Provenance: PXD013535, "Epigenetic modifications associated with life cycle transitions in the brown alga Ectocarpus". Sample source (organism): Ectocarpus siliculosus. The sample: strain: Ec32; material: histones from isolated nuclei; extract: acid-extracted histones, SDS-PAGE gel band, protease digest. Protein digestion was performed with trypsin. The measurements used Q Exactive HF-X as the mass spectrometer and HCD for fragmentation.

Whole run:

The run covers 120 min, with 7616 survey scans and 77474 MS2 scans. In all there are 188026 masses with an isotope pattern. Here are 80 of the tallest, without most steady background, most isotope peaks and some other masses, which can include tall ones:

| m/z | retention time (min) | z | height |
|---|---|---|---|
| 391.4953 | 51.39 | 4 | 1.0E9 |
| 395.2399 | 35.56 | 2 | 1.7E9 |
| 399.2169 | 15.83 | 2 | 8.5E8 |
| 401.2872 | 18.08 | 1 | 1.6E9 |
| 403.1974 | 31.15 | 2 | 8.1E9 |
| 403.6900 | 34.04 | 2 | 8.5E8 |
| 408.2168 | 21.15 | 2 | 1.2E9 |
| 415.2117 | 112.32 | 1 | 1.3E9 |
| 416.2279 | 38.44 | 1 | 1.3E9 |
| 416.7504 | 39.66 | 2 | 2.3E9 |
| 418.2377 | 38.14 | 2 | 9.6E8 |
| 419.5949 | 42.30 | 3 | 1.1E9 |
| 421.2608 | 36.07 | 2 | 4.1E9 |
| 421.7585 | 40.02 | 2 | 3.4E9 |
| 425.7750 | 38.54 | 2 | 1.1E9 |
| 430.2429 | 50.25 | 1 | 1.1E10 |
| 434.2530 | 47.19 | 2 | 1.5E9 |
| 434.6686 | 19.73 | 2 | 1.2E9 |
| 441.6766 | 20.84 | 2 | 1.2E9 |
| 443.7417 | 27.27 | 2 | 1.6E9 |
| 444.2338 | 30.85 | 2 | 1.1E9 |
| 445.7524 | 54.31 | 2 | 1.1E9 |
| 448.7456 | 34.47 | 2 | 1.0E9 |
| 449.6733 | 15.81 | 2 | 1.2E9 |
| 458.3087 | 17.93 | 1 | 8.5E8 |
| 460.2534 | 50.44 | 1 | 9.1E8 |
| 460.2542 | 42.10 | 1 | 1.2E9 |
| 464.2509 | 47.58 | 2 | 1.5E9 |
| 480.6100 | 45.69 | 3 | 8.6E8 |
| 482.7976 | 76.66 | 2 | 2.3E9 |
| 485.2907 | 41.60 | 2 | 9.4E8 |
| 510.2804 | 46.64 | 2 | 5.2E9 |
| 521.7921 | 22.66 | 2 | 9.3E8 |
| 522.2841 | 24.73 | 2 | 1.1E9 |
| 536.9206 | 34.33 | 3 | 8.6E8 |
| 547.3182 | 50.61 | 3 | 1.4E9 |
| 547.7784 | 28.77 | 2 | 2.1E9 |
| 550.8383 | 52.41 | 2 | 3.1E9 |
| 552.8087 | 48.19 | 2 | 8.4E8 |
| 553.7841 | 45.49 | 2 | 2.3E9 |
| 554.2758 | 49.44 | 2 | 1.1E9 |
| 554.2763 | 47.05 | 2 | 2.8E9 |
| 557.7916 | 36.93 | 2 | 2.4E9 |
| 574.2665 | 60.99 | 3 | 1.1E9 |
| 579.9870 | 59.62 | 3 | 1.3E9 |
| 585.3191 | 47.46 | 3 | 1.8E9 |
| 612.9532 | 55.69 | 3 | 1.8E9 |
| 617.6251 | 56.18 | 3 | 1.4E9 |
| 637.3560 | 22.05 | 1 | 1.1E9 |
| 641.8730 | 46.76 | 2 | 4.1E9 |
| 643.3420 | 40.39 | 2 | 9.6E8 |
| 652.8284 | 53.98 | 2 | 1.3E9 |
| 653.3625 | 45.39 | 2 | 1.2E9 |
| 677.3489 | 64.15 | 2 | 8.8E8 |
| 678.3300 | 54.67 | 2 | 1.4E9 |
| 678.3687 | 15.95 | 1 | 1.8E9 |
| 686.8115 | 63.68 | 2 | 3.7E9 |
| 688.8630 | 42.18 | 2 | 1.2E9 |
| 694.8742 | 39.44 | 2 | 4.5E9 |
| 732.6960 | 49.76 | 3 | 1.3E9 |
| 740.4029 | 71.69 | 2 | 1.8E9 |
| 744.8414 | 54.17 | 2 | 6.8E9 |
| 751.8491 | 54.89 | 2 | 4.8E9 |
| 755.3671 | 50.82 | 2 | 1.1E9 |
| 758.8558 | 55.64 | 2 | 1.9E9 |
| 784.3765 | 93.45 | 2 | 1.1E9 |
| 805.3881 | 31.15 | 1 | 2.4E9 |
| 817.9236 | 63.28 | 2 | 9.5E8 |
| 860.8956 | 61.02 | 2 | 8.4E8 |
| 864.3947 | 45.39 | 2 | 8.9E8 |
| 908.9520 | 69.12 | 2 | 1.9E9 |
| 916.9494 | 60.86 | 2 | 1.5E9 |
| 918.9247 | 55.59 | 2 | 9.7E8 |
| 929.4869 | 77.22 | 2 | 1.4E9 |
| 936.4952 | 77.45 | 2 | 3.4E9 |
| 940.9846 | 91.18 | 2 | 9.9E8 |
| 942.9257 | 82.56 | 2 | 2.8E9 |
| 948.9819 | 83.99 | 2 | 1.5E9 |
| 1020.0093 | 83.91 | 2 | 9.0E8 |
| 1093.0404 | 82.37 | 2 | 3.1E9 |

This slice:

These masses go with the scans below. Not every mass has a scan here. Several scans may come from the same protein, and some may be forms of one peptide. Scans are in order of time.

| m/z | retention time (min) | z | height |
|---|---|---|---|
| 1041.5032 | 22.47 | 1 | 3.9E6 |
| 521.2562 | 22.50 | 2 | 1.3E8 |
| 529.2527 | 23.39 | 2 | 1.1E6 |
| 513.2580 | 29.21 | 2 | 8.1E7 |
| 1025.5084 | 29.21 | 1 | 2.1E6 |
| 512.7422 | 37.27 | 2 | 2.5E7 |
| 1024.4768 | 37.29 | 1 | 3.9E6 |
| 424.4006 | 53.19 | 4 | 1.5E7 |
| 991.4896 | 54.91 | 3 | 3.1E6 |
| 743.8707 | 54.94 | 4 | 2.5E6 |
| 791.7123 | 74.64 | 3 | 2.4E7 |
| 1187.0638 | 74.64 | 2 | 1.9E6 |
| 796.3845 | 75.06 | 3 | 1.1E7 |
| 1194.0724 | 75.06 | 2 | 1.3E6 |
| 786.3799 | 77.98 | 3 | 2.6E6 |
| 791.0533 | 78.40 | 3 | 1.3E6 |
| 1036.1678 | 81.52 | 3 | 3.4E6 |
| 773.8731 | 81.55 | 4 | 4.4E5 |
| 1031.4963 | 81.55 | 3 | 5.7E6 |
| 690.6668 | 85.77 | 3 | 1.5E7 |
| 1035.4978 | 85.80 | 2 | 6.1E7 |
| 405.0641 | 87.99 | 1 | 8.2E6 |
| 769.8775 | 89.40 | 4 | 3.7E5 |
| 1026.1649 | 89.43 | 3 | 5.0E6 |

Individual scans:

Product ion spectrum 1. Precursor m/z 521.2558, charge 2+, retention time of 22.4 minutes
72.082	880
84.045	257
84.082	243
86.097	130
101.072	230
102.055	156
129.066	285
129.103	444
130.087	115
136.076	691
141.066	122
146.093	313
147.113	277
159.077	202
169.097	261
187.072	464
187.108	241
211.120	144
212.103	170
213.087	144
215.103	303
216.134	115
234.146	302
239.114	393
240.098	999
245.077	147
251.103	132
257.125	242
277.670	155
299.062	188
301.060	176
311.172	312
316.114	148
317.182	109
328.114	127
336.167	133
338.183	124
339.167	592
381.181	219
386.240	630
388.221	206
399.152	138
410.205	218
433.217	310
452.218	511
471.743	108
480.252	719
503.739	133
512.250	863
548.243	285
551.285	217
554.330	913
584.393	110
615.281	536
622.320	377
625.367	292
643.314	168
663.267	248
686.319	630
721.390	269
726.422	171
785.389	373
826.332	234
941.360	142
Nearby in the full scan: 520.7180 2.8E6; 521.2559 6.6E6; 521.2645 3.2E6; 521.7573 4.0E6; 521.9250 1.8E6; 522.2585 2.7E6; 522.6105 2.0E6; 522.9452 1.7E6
Interpretation: QQVAYAM[Oxidation]SK [99%]
Protein: a variant or close relative of Ribulose bisphosphate carboxylase small subunit (rbcS, P24395)
Identified fragments: {"72.082": "immonium V", "84.045": "immonium Q-NH3", "84.082": "immonium K-NH3", "101.072": "a1", "129.103": "y1-H2O", "130.087": "y1-NH3", "136.076": "immonium Y", "147.113": "y1", "216.134": "y2-H2O", "234.146": "y2", "239.114": "b2-H2O", "240.098": "b2-NH3", "257.125": "b2", "317.182": "y3-CH4SO", "338.183": "b3-H2O", "339.167": "b3-NH3", "381.181": "y3", "388.221": "y4-CH4SO", "410.205": "b4-NH3", "452.218": "y4", "512.250": "precursor-H2O++", "551.285": "y5-CH4SO", "615.281": "y5", "622.320": "y6-CH4SO", "686.319": "y6", "721.390": "y7-CH4SO", "785.389": "y7"}
Probably mixed in: VDYDDGGSGR (2+), giving b2 215.103, y5 433.217, y6 548.243, y7 663.267, y8 826.332, y9 941.360

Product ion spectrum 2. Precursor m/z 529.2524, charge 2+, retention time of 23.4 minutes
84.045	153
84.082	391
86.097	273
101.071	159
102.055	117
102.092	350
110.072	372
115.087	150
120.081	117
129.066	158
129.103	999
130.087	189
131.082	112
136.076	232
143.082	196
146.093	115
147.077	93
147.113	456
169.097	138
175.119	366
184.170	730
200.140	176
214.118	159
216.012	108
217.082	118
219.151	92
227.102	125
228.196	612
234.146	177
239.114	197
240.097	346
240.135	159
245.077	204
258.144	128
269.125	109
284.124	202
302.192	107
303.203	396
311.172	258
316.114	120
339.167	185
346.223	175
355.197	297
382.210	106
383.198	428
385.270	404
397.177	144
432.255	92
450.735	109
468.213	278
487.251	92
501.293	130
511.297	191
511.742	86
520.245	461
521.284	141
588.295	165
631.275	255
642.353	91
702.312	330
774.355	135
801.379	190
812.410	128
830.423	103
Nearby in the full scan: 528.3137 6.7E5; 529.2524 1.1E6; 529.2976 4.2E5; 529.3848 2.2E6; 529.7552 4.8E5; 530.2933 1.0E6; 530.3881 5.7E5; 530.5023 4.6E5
Against scan 1, this peptide measures about 15.99 Da heavier. Recurring here: that scan's y1 and y2. Moved by the same mass: scan 1's y3 to 397.177, y4 to 468.213, y5 to 631.275, y6 to 702.312, y7 to 801.379.
Interpretation: QQVAYAM[Dioxidation]SK [90%]
Protein: a variant or close relative of Ribulose bisphosphate carboxylase small subunit (rbcS, P24395)
Identified fragments: {"84.045": "immonium Q-NH3", "84.082": "immonium K-NH3", "101.071": "a1", "129.103": "y1-H2O", "130.087": "y1-NH3", "136.076": "immonium Y", "147.113": "y1", "234.146": "y2", "239.114": "b2-H2O", "240.097": "b2-NH3", "339.167": "b3-NH3", "397.177": "y3", "468.213": "y4", "520.245": "precursor-H2O++", "631.275": "y5", "702.312": "y6", "801.379": "y7"}

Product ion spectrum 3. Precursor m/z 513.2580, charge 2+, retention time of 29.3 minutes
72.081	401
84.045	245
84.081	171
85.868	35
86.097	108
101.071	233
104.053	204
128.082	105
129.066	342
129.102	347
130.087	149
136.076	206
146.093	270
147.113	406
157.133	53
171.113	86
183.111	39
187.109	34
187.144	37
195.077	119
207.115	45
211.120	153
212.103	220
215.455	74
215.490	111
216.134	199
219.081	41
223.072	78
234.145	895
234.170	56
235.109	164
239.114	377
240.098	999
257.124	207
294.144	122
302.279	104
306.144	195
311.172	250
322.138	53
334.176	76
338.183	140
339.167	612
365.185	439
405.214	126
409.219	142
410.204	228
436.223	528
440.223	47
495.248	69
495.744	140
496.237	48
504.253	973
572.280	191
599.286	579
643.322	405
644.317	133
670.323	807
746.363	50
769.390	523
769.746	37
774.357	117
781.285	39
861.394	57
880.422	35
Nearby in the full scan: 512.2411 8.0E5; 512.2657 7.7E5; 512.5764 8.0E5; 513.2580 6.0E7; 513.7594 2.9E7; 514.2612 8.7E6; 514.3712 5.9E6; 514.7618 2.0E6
Against scan 1, the neutral mass is about 16.00 Da lighter. Shared peaks include that scan's b2, y1 and y2. Shifted by that mass: scan 1's y3 to 365.185, y4 to 436.223, y5 to 599.286, y6 to 670.323, y7 to 769.390.
Interpretation: QQVAYAMSK [99%]
Protein: a variant or close relative of Ribulose bisphosphate carboxylase small subunit (rbcS, P24395)
Identified fragments: {"72.081": "immonium V", "84.045": "immonium Q-NH3", "84.081": "immonium K-NH3", "101.071": "a1", "104.053": "immonium M", "129.102": "y1-H2O", "130.087": "y1-NH3", "136.076": "immonium Y", "147.113": "y1", "171.113": "internal VA", "207.115": "internal AY-CO", "216.134": "y2-H2O", "219.081": "internal MS", "234.145": "y2", "235.109": "internal AY", "239.114": "b2-H2O", "240.098": "b2-NH3", "257.124": "b2", "306.144": "internal AYA", "334.176": "internal VAY", "338.183": "b3-H2O", "339.167": "b3-NH3", "365.185": "y3", "405.214": "internal VAYA", "409.219": "b4-H2O", "410.204": "b4-NH3", "436.223": "y4", "440.223": "y8-H2O++", "504.253": "precursor-H2O++", "572.280": "b5-H2O", "599.286": "y5", "643.322": "b6-H2O", "670.323": "y6", "769.390": "y7", "774.357": "b7-H2O", "861.394": "b8-H2O", "880.422": "y8-NH3"}

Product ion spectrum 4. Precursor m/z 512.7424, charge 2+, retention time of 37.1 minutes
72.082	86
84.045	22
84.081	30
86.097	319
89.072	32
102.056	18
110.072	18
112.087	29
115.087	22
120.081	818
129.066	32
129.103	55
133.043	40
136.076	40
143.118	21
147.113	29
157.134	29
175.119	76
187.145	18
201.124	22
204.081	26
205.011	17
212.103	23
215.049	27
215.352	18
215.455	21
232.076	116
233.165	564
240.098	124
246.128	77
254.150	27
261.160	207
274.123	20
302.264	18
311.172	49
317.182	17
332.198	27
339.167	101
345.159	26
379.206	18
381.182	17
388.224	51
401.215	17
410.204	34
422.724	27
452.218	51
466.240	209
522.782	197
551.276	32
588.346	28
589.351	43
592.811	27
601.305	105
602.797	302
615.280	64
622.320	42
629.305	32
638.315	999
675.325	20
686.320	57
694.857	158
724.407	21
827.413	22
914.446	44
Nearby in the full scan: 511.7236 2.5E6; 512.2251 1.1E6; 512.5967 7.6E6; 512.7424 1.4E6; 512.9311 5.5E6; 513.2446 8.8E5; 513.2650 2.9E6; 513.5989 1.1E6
Compared with scan 1, this peptide measures about 17.03 Da lighter. The peaks in common include that scan's y1, y3, y4, y5 and y6. Moved by the same mass: scan 1's b2 to 240.098.
Interpretation: [Gln->pyro-Glu]-QQVAYAM[Oxidation]SK [90%]
Protein: a variant or close relative of Ribulose bisphosphate carboxylase small subunit (rbcS, P24395)
Identified fragments: {"72.082": "immonium V", "84.045": "a1", "84.081": "immonium K-NH3", "129.103": "y1-H2O", "136.076": "immonium Y", "147.113": "y1", "212.103": "a2", "240.098": "b2", "311.172": "a3", "317.182": "y3-CH4SO", "339.167": "b3", "381.182": "y3", "410.204": "b4", "452.218": "y4", "615.280": "y5", "622.320": "y6-CH4SO", "686.320": "y6"}

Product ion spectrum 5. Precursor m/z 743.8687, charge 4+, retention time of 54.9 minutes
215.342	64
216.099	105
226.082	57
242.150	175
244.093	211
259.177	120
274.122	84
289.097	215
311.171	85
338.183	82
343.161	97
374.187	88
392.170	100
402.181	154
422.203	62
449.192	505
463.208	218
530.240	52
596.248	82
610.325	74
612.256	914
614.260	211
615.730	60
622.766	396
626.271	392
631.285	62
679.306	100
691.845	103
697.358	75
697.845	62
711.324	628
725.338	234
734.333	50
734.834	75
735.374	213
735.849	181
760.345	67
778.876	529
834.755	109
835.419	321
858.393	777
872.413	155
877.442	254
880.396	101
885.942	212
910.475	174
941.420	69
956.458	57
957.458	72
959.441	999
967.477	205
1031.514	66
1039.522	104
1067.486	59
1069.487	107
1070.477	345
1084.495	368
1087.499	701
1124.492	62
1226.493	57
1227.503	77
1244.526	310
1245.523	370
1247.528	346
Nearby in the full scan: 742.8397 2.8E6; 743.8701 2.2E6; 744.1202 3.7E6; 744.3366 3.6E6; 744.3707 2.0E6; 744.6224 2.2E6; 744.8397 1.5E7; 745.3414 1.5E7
Interpretation: NEVQGRNIQYTISSYAVQARPSGDRY [90%]
Protein: a variant or close relative of Ribulose bisphosphate carboxylase small subunit (rbcS, P24395)
Identified fragments: {"216.099": "a2", "226.082": "b2-H2O", "244.093": "b2", "338.183": "y2", "343.161": "b3", "691.845": "y12++", "778.876": "y14++", "834.755": "y22+++", "835.419": "y15++", "877.442": "b15++", "885.942": "y16++", "910.475": "y24+++", "967.477": "y17++", "1031.514": "y18++", "1039.522": "b9"}

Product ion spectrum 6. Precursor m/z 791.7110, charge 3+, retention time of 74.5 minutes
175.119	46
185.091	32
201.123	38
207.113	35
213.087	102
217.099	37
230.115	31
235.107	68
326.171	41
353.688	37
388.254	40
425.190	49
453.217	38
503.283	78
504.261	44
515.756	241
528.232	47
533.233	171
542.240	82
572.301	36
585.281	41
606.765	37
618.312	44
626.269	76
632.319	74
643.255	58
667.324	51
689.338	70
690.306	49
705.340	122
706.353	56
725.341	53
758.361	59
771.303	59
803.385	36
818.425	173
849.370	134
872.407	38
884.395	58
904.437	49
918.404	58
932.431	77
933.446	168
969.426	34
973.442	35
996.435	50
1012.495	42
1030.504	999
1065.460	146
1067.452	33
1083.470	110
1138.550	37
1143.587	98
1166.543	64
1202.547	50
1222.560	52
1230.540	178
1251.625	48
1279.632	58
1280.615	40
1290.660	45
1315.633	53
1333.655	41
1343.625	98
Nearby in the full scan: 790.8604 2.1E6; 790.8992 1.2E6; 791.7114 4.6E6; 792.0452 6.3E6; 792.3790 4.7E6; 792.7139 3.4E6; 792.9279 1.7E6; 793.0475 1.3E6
Interpretation: M[Oxidation]RVTQGC[Carbamidomethyl]FSFLPDLSDDQIK [99%]
Protein: Ribulose bisphosphate carboxylase small subunit (rbcS, P24395)
Identified fragments: {"185.091": "internal PD-CO", "201.123": "internal VT", "207.113": "internal FS-CO", "213.087": "internal PD", "217.099": "internal FS-H2O", "230.115": "internal TQ", "235.107": "internal FS", "326.171": "internal LPD", "388.254": "y3", "425.190": "b7++", "503.283": "y4", "504.261": "b4", "515.756": "y9++", "528.232": "internal PDLSD", "533.233": "b9-H2O++", "542.240": "b9++", "572.301": "y10++", "606.765": "b10-H2O++", "618.312": "y5", "632.319": "b5", "643.255": "internal PDLSDD", "689.338": "b6", "705.340": "y6", "818.425": "y7", "849.370": "b7", "933.446": "y8", "996.435": "b8", "1012.495": "y9-H2O", "1030.504": "y9", "1065.460": "b9-H2O", "1083.470": "b9", "1143.587": "y10", "1166.543": "b10-CH4SO", "1202.547": "a10", "1230.540": "b10", "1279.632": "b11-CH4SO", "1290.660": "y11", "1315.633": "a11", "1343.625": "b11"}

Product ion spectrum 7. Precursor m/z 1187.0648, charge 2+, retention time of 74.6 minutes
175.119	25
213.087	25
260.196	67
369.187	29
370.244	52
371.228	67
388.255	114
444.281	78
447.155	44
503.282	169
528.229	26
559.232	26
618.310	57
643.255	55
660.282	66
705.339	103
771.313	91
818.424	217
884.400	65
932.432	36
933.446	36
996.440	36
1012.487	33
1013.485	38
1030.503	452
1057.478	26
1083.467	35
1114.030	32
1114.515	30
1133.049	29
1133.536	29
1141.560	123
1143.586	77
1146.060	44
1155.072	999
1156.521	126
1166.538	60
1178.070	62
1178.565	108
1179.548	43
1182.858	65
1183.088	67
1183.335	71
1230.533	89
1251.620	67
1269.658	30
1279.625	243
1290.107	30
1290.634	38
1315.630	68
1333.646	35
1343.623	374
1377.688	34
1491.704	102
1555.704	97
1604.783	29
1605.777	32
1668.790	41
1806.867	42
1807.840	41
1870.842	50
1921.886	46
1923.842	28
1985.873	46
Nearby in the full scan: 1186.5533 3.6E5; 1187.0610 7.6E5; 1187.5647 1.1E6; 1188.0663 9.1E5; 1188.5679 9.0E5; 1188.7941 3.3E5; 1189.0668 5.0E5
Same neutral mass as scan 6, at another charge and at about the same time. Recurring here: that scan's y3, y4, y5, y6, y7, y8, y9 and y10.
Interpretation: M[Oxidation]RVTQGC[Carbamidomethyl]FSFLPDLSDDQIK [99%]
Protein: Ribulose bisphosphate carboxylase small subunit (rbcS, P24395)
Identified fragments: {"213.087": "internal PD", "260.196": "y2", "370.244": "y3-H2O", "371.228": "y3-NH3", "388.255": "y3", "503.282": "y4", "528.229": "internal PDLSD", "618.310": "y5", "643.255": "internal PDLSDD", "705.339": "y6", "818.424": "y7", "933.446": "y8", "996.440": "b8", "1012.487": "y9-H2O", "1013.485": "y9-NH3", "1030.503": "y9", "1057.478": "b18++", "1083.467": "b9", "1143.586": "y10", "1166.538": "b10-CH4SO", "1230.533": "b10", "1279.625": "b11-CH4SO", "1315.630": "a11", "1343.623": "b11", "1377.688": "y12", "1491.704": "b13-CH4SO", "1555.704": "b13", "1604.783": "b14-CH4SO", "1605.777": "b14-CH4SO 13C", "1668.790": "b14", "1870.842": "b16", "1985.873": "b17"}

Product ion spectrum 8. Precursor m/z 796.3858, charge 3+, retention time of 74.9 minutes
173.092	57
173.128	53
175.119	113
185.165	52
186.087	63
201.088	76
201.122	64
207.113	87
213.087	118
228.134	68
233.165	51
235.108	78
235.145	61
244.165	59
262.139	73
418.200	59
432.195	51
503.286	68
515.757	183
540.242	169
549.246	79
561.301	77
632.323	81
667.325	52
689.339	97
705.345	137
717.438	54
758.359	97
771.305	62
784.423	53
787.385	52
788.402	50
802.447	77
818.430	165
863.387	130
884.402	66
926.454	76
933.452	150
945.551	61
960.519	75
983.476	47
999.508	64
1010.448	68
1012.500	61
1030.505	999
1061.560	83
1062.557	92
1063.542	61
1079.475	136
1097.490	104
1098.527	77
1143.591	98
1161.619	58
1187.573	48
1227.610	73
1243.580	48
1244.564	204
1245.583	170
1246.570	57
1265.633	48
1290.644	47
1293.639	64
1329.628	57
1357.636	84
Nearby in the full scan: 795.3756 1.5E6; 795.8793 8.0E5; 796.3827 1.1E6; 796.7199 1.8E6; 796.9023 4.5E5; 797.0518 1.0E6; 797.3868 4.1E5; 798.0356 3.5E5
Relative to scan 7, this peptide measures about 14.02 Da heavier. The peaks in common include scan 7's y4, y6, y7, y8, y9 and y10. Shifted by that mass: that scan's b8 to 1010.448, b9 to 1097.490, b10 to 1244.564, b11 to 1357.636.
Interpretation: M[Oxidation]RVTQGC[Propionamide]FSFLPDLSDDQIK [75%]; alternatively none of these [25%]
Protein: Ribulose bisphosphate carboxylase small subunit (rbcS, P24395), if the peptide is right
Identified fragments: {"173.128": "internal VT-CO", "186.087": "internal QG", "201.122": "internal VT", "207.113": "internal FS-CO", "213.087": "internal PD", "235.108": "internal FS", "432.195": "b7++", "503.286": "y4", "515.757": "y9++", "540.242": "b9-H2O++", "549.246": "b9++", "632.323": "b5", "689.339": "b6", "705.345": "y6", "818.430": "y7", "863.387": "b7", "933.452": "y8", "1010.448": "b8", "1012.500": "y9-H2O", "1030.505": "y9", "1079.475": "b9-H2O", "1097.490": "b9", "1143.591": "y10", "1244.564": "b10", "1290.644": "y11", "1293.639": "b11-CH4SO", "1357.636": "b11"}

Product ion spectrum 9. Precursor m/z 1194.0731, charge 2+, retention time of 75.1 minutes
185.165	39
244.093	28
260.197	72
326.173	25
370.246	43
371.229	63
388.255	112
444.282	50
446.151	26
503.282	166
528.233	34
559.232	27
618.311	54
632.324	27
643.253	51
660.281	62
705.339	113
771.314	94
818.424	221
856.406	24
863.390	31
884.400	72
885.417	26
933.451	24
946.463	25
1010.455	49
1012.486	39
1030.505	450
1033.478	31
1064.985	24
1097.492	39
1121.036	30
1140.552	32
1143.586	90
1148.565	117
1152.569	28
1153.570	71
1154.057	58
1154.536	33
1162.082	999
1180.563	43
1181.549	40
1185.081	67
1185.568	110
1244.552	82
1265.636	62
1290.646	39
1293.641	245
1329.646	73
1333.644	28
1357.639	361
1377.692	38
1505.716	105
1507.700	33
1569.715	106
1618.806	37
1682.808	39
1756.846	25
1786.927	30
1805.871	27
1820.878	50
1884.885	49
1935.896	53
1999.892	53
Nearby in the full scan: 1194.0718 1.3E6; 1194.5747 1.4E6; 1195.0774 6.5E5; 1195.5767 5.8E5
Compared with scan 7, the neutral mass is about 14.02 Da heavier. The peaks in common include scan 7's y4, y5, y6, y7, y8, y9, y10 and y12. Shifted by that mass: that scan's b8 to 1010.455, b9 to 1097.492, b10 to 1244.552, b11 to 1357.639, b13 to 1569.715.
Interpretation: M[Oxidation]RVTQGC[Propionamide]FSFLPDLSDDQIK [70%]; alternatively none of these [30%]
Protein: Ribulose bisphosphate carboxylase small subunit (rbcS, P24395), if the peptide is right
Identified fragments: {"244.093": "internal DQ", "260.197": "y2", "326.173": "internal LPD", "370.246": "y3-H2O", "371.229": "y3-NH3", "388.255": "y3", "446.151": "internal SDDQ", "503.282": "y4", "528.233": "internal PDLSD", "618.311": "y5", "632.324": "b5", "643.253": "internal PDLSDD", "705.339": "y6", "818.424": "y7", "863.390": "b7", "885.417": "b15++", "933.451": "y8", "1010.455": "b8", "1012.486": "y9-H2O", "1030.505": "y9", "1097.492": "b9", "1121.036": "b19++", "1143.586": "y10", "1180.563": "b10-CH4SO", "1185.081": "precursor-H2O++", "1185.568": "precursor-NH3++", "1244.552": "b10", "1290.646": "y11", "1293.641": "b11-CH4SO", "1329.646": "a11", "1357.639": "b11", "1377.692": "y12", "1505.716": "b13-CH4SO", "1569.715": "b13", "1618.806": "b14-CH4SO", "1682.808": "b14", "1884.885": "b16", "1935.896": "b17-CH4SO", "1999.892": "b17"}

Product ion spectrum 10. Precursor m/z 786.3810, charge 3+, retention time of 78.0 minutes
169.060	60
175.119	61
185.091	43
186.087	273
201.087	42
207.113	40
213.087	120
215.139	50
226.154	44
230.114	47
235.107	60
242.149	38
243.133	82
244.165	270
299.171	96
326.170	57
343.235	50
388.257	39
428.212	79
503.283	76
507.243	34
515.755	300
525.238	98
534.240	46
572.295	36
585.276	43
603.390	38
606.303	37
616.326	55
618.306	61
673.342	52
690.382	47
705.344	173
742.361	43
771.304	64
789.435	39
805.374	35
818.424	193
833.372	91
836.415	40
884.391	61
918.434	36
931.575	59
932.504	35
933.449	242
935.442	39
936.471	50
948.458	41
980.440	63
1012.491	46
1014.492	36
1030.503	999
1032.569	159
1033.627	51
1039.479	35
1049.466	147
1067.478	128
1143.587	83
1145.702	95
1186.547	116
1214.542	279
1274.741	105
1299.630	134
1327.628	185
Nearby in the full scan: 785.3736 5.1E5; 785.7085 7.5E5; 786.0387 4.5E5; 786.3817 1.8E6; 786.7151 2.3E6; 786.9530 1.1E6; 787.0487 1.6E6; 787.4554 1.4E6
Against scan 6, this peptide measures about 15.99 Da lighter. The peaks in common include scan 6's y5, y6, y7, y8, y9, y9++, y10 and y10++. Shifted by that mass: scan 6's b5 to 616.326, b6 to 673.342, b7 to 833.372, b8 to 980.440, b9 to 1067.478.
Interpretation: MRVTQGC[Carbamidomethyl]FSFLPDLSDDQIK [99%]
Protein: Ribulose bisphosphate carboxylase small subunit (rbcS, P24395)
Identified fragments: {"185.091": "internal PD-CO", "207.113": "internal FS-CO", "213.087": "internal PD", "230.114": "internal TQ", "235.107": "internal FS", "242.149": "internal QI", "326.170": "internal LPD", "388.257": "y3", "503.283": "y4", "507.243": "y9-NH3++", "515.755": "y9++", "525.238": "b9-H2O++", "534.240": "b9++", "572.295": "y10++", "616.326": "b5", "618.306": "y5", "673.342": "b6", "705.344": "y6", "805.374": "a7", "818.424": "y7", "833.372": "b7", "933.449": "y8", "935.442": "y16++", "980.440": "b8", "1012.491": "y9-H2O", "1030.503": "y9", "1039.479": "a9", "1049.466": "b18++", "1067.478": "b9", "1143.587": "y10", "1186.547": "a10", "1214.542": "b10", "1299.630": "a11", "1327.628": "b11"}
Probably mixed in: GQIEITTQVFLVPK (2+), giving b2 186.087, y2 244.165, b3 299.171, y3 343.235, b4 428.212, y11 1274.741

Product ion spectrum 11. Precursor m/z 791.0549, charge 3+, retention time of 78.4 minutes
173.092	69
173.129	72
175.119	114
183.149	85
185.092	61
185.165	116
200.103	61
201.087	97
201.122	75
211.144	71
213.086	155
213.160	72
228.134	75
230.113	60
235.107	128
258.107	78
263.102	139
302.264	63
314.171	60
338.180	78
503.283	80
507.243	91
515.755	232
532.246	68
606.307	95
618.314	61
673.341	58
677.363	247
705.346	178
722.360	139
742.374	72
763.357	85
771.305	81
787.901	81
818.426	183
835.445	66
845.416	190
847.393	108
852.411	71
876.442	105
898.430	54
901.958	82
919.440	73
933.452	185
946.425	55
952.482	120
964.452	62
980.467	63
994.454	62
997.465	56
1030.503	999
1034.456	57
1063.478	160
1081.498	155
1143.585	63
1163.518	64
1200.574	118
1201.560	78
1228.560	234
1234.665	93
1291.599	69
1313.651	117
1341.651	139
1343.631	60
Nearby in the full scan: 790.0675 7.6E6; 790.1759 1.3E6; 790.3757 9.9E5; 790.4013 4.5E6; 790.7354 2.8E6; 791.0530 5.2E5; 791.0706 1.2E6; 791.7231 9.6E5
Relative to scan 10, the neutral mass is about 14.02 Da heavier. Recurring here: that scan's y4, y5, y6, y7, y8, y9, y9++ and y10. Moved by the same mass: scan 10's b7 to 847.393, b8 to 994.454, b9 to 1081.498, b10 to 1228.560, b11 to 1341.651.
Interpretation: MR[Methyl]VTQGC[Carbamidomethyl]FSFLPDLSDDQIK [80%]; alternatively none of these [20%]
Protein: Ribulose bisphosphate carboxylase small subunit (rbcS, P24395), if the peptide is right
Identified fragments: {"183.149": "internal LP-CO", "185.092": "internal PD-CO", "201.122": "b3++", "211.144": "internal LP", "213.086": "internal PD", "230.113": "internal TQ", "235.107": "internal FS", "503.283": "y4", "507.243": "y9-NH3++", "515.755": "y9++", "532.246": "b9-H2O++", "618.314": "y5", "705.346": "y6", "818.426": "y7", "847.393": "b7", "933.452": "y8", "994.454": "b8", "1030.503": "y9", "1063.478": "b9-H2O", "1081.498": "b9", "1143.585": "y10", "1200.574": "a10", "1228.560": "b10", "1313.651": "a11", "1341.651": "b11"}

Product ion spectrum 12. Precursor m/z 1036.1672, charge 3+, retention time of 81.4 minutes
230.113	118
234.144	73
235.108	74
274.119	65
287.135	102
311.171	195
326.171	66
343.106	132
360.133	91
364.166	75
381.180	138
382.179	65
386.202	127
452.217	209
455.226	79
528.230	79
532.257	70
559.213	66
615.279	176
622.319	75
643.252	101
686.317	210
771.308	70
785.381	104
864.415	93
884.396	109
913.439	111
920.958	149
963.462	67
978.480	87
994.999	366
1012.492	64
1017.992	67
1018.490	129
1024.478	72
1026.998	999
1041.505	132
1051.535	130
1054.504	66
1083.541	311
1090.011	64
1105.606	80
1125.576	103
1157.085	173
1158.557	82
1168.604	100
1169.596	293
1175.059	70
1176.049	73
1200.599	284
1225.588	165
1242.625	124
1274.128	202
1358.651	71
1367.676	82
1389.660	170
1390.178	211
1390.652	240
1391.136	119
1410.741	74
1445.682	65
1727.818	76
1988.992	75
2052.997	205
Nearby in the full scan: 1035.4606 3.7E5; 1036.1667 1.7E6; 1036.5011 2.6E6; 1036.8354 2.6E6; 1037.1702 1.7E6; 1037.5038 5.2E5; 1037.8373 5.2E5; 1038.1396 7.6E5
Compared with scan 1, the neutral mass is about 2064.98 Da heavier. Recurring here: that scan's y2, y3, y4, y5, y6 and y7.
Interpretation: VTQGC[Propionamide]FSFLPDLSDDQIKQQVAYAM[Oxidation]SK [90%]
Protein: a variant or close relative of Ribulose bisphosphate carboxylase small subunit (rbcS, P24395)
Identified fragments: {"230.113": "internal TQ", "234.144": "y2", "235.108": "internal FS", "287.135": "internal TQG", "311.171": "b3-H2O", "326.171": "internal LPD", "360.133": "internal QGC[Propionamide]", "364.166": "internal FSF-H2O", "381.180": "y3", "382.179": "internal FSF", "386.202": "b4", "452.217": "y4", "528.230": "internal PDLSD", "615.279": "y5", "622.319": "y6-CH4SO", "643.252": "internal PDLSDD", "686.317": "y6", "785.381": "y7", "864.415": "y15++", "913.439": "y8", "920.958": "y16++", "978.480": "y17++", "994.999": "y18-CH4SO++", "1017.992": "y18-H2O++", "1018.490": "y18-NH3++", "1024.478": "y9-NH3", "1026.998": "y18++", "1041.505": "y9", "1051.535": "y19-CH4SO++", "1054.504": "b9", "1083.541": "y19++", "1105.606": "y10-CH4SO", "1157.085": "y20++", "1169.596": "y10", "1200.599": "y21++", "1274.128": "y22++", "1389.660": "y24++", "1410.741": "y12", "1727.818": "y15", "1988.992": "y18-CH4SO", "2052.997": "y18"}

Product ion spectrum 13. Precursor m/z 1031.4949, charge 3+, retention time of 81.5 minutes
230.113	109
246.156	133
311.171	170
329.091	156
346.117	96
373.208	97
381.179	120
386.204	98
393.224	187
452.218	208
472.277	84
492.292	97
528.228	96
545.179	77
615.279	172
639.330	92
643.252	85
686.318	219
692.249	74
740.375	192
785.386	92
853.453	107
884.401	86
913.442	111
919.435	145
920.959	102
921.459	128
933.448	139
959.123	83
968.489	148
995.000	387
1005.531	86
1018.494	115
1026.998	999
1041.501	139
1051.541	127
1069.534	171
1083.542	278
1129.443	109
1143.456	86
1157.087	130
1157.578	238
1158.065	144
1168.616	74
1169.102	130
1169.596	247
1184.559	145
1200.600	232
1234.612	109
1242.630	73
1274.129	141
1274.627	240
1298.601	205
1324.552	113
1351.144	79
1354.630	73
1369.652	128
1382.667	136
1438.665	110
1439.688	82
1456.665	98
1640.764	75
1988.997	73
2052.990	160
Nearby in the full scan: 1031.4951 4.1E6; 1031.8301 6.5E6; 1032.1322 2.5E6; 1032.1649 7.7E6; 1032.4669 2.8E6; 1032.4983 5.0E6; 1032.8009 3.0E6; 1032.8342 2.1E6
Against scan 12, this peptide measures about 14.02 Da lighter. Recurring here: that scan's y10, y16++, y18, y18++, y19++, y20++, y21++ and y22++.
Interpretation: VTQGC[Carbamidomethyl]FSFLPDLSDDQIKQQVAYAM[Oxidation]SK [99%]
Protein: a variant or close relative of Ribulose bisphosphate carboxylase small subunit (rbcS, P24395)
Identified fragments: {"230.113": "internal TQ", "311.171": "b3-H2O", "346.117": "internal QGC[Carbamidomethyl]", "381.179": "y3", "386.204": "b4", "452.218": "y4", "528.228": "b5-H2O", "615.279": "y5", "686.318": "y6", "785.386": "y7", "913.442": "y8", "920.959": "y16++", "921.459": "y16++ 13C", "995.000": "y18-CH4SO++", "1018.494": "y18-NH3++", "1026.998": "y18++", "1041.501": "y9", "1051.541": "y19-CH4SO++", "1083.542": "y19++", "1157.087": "y20++", "1169.596": "y10", "1200.600": "y21++", "1274.129": "y22++", "1274.627": "y22++ 13C", "1988.997": "y18-CH4SO", "2052.990": "y18"}

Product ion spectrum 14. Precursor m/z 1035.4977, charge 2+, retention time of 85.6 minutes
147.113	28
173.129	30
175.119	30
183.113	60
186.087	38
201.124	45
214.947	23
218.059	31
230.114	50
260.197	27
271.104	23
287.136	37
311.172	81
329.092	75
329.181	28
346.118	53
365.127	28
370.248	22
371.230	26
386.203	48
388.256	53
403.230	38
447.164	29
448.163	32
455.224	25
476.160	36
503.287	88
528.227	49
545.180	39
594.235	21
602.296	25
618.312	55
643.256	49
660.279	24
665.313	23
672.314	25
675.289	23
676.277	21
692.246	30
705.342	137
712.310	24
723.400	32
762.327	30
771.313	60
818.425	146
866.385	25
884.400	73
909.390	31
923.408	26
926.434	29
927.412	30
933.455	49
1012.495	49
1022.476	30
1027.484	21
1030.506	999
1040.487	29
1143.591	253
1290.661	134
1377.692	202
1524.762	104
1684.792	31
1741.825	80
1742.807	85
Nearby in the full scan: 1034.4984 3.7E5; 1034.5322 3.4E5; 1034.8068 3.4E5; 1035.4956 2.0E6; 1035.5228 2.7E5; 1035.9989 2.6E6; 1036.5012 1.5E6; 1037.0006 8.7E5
Compared with scan 10, this peptide measures about 287.14 Da lighter. Shared peaks include that scan's y3, y4, y5, y6, y7, y8, y9 and y10. Moved by the same mass: that scan's b5 to 329.181 (b3 here), b6 to 386.203 (b4 here), b10 to 927.412 (b8 here), b11 to 1040.487 (b9 here).
Interpretation: VTQGC[Carbamidomethyl]FSFLPDLSDDQIK [99%]
Protein: Ribulose bisphosphate carboxylase small subunit (rbcS, P24395)
Identified fragments: {"147.113": "y1", "173.129": "a2", "183.113": "b2-H2O", "186.087": "internal QG", "201.124": "b2", "218.059": "internal GC[Carbamidomethyl]", "230.114": "internal TQ", "260.197": "y2", "287.136": "internal TQG", "311.172": "b3-H2O", "329.181": "b3", "346.118": "internal QGC[Carbamidomethyl]", "365.127": "internal GC[Carbamidomethyl]F", "370.248": "y3-H2O", "371.230": "y3-NH3", "386.203": "b4", "388.256": "y3", "447.164": "internal TQGC[Carbamidomethyl]", "503.287": "y4", "528.227": "b5-H2O", "618.312": "y5", "643.256": "internal PDLSDD", "675.289": "b6-H2O", "676.277": "b6-NH3", "705.342": "y6", "762.327": "b7-H2O", "818.425": "y7", "909.390": "b8-H2O", "926.434": "y16-H2O++", "927.412": "b8", "933.455": "y8", "1012.495": "y9-H2O", "1022.476": "b9-H2O", "1030.506": "y9", "1040.487": "b9", "1143.591": "y10", "1290.661": "y11", "1377.692": "y12", "1524.762": "y13", "1684.792": "y14", "1741.825": "y15"}

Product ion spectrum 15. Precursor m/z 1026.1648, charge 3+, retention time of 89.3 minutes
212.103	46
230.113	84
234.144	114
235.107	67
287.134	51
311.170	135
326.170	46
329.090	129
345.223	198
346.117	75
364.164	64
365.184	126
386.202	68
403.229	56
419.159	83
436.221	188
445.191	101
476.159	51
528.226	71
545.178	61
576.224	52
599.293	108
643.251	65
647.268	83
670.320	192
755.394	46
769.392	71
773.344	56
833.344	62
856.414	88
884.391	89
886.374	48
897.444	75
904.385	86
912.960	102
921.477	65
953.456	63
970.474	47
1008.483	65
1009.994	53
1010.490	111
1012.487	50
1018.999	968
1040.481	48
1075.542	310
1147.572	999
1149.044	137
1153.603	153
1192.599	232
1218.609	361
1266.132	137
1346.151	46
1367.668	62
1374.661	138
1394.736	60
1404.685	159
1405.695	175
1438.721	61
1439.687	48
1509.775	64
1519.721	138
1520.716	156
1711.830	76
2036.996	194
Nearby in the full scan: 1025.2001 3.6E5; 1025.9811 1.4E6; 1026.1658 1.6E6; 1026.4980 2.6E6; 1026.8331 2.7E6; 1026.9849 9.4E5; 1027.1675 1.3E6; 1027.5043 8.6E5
Against scan 13, the neutral mass is about 15.99 Da lighter. Recurring here: scan 13's b4. Moved by the same mass: that scan's y3 to 365.184, y4 to 436.221, y5 to 599.293, y6 to 670.320, y7 to 769.392.
Interpretation: VTQGC[Carbamidomethyl]FSFLPDLSDDQIKQQVAYAMSK [99%]
Protein: a variant or close relative of Ribulose bisphosphate carboxylase small subunit (rbcS, P24395)
Identified fragments: {"212.103": "internal TQ-H2O", "230.113": "internal TQ", "234.144": "y2", "235.107": "internal FS", "287.134": "internal TQG", "311.170": "b3-H2O", "326.170": "internal LPD", "346.117": "internal QGC[Carbamidomethyl]", "365.184": "y3", "386.202": "b4", "436.221": "y4", "528.226": "b5-H2O", "599.293": "y5", "670.320": "y6", "755.394": "y13++", "769.392": "y7", "856.414": "y15++", "897.444": "y8", "912.960": "y16++", "970.474": "y17++", "1008.483": "y9-NH3", "1009.994": "y18-H2O++", "1010.490": "y18-NH3++", "1012.487": "a9", "1018.999": "y18++", "1040.481": "b9", "1075.542": "y19++", "1153.603": "y10", "1192.599": "y21++", "1266.132": "y22++", "1346.151": "y23++", "1374.661": "y24++", "1394.736": "y12", "1509.775": "y13", "1711.830": "y15", "2036.996": "y18"}
Probably mixed in: AMTDLDWAPEFNTVDGLR (2+), giving y3 345.223, b4 419.159, b6 647.268, b7 833.344, b8 904.385, y8 921.477, y10 1147.572, y11 1218.609, y12 1404.685, y13 1519.721

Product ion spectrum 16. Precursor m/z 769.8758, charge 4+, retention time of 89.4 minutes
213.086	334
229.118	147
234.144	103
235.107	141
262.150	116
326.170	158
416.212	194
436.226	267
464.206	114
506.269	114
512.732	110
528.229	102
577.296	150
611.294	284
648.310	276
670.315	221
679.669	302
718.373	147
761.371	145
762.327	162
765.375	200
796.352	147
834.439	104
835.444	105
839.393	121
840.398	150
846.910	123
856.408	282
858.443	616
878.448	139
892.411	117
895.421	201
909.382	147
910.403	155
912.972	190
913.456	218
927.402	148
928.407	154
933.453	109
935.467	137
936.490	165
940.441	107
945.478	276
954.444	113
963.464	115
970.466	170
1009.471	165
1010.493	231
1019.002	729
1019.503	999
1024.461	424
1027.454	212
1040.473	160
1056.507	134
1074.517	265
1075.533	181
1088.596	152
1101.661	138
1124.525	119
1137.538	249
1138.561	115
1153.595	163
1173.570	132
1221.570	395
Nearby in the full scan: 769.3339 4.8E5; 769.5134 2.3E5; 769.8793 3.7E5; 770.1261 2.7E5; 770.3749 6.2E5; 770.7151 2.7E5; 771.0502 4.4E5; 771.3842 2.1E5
The same neutral mass as scan 15, in a different charge state and at about the same time. Recurring here: scan 15's y4, y6, y10, y15++, y16++, y17++, y18++ and y19++.
Interpretation: VTQGC[Carbamidomethyl]FSFLPDLSDDQIKQQVAYAMSK [90%]
Protein: a variant or close relative of Ribulose bisphosphate carboxylase small subunit (rbcS, P24395)
Identified fragments: {"234.144": "y2", "326.170": "internal LPD", "436.226": "y4", "528.229": "b5-H2O", "577.296": "y10++", "670.315": "y6", "679.669": "y18+++", "762.327": "b7-H2O", "765.375": "precursor-H2O++++", "856.408": "y15++", "909.382": "b8-H2O", "912.972": "y16++", "927.402": "b8", "928.407": "b8 13C", "970.466": "y17++", "1010.493": "y18-NH3++", "1019.002": "y18++", "1019.503": "y18++ 13C", "1040.473": "b9", "1075.533": "y19++", "1137.538": "b10", "1153.595": "y10"}

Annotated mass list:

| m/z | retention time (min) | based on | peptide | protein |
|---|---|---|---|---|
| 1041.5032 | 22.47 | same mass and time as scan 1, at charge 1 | QQVAYAM[Oxidation]SK | a variant or close relative of rbcS |
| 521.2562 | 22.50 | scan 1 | QQVAYAM[Oxidation]SK | a variant or close relative of rbcS |
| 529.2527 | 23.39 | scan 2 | QQVAYAM[Dioxidation]SK | a variant or close relative of rbcS |
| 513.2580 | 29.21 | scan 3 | QQVAYAMSK | a variant or close relative of rbcS |
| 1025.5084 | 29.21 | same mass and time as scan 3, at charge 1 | QQVAYAMSK | a variant or close relative of rbcS |
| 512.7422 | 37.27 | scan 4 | [Gln->pyro-Glu]-QQVAYAM[Oxidation]SK | a variant or close relative of rbcS |
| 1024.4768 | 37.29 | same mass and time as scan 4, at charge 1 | [Gln->pyro-Glu]-QQVAYAM[Oxidation]SK | a variant or close relative of rbcS |
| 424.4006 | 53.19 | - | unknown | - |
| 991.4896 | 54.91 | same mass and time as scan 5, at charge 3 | NEVQGRNIQYTISSYAVQARPSGDRY | a variant or close relative of rbcS |
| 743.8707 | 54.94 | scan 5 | NEVQGRNIQYTISSYAVQARPSGDRY | a variant or close relative of rbcS |
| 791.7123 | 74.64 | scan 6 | M[Oxidation]RVTQGC[Carbamidomethyl]FSFLPDLSDDQIK | rbcS |
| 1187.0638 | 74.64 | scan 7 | M[Oxidation]RVTQGC[Carbamidomethyl]FSFLPDLSDDQIK | rbcS |
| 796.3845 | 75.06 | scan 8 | M[Oxidation]RVTQGC[Propionamide]FSFLPDLSDDQIK (uncertain) | rbcS, if the peptide is right |
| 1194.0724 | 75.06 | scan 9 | M[Oxidation]RVTQGC[Propionamide]FSFLPDLSDDQIK (uncertain) | rbcS, if the peptide is right |
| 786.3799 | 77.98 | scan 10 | MRVTQGC[Carbamidomethyl]FSFLPDLSDDQIK | rbcS |
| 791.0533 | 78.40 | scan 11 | MR[Methyl]VTQGC[Carbamidomethyl]FSFLPDLSDDQIK (uncertain) | rbcS, if the peptide is right |
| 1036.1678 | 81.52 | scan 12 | VTQGC[Propionamide]FSFLPDLSDDQIKQQVAYAM[Oxidation]SK | a variant or close relative of rbcS |
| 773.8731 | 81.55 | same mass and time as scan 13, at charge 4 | VTQGC[Carbamidomethyl]FSFLPDLSDDQIKQQVAYAM[Oxidation]SK | a variant or close relative of rbcS |
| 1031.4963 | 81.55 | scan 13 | VTQGC[Carbamidomethyl]FSFLPDLSDDQIKQQVAYAM[Oxidation]SK | a variant or close relative of rbcS |
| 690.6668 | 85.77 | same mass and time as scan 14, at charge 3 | VTQGC[Carbamidomethyl]FSFLPDLSDDQIK | rbcS |
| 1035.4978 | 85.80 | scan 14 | VTQGC[Carbamidomethyl]FSFLPDLSDDQIK | rbcS |
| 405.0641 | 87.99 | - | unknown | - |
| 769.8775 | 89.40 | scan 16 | VTQGC[Carbamidomethyl]FSFLPDLSDDQIKQQVAYAMSK | a variant or close relative of rbcS |
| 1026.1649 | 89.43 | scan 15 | VTQGC[Carbamidomethyl]FSFLPDLSDDQIKQQVAYAMSK | a variant or close relative of rbcS |

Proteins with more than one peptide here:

- Scans 1, 2, 3, 4, 5, 6, 7, 10, 12, 13, 14, 15 and 16: 5 peptides of Ribulose bisphosphate carboxylase small subunit (rbcS, P24395) or of its close relatives. Scans 8, 9 and 11 may belong here too.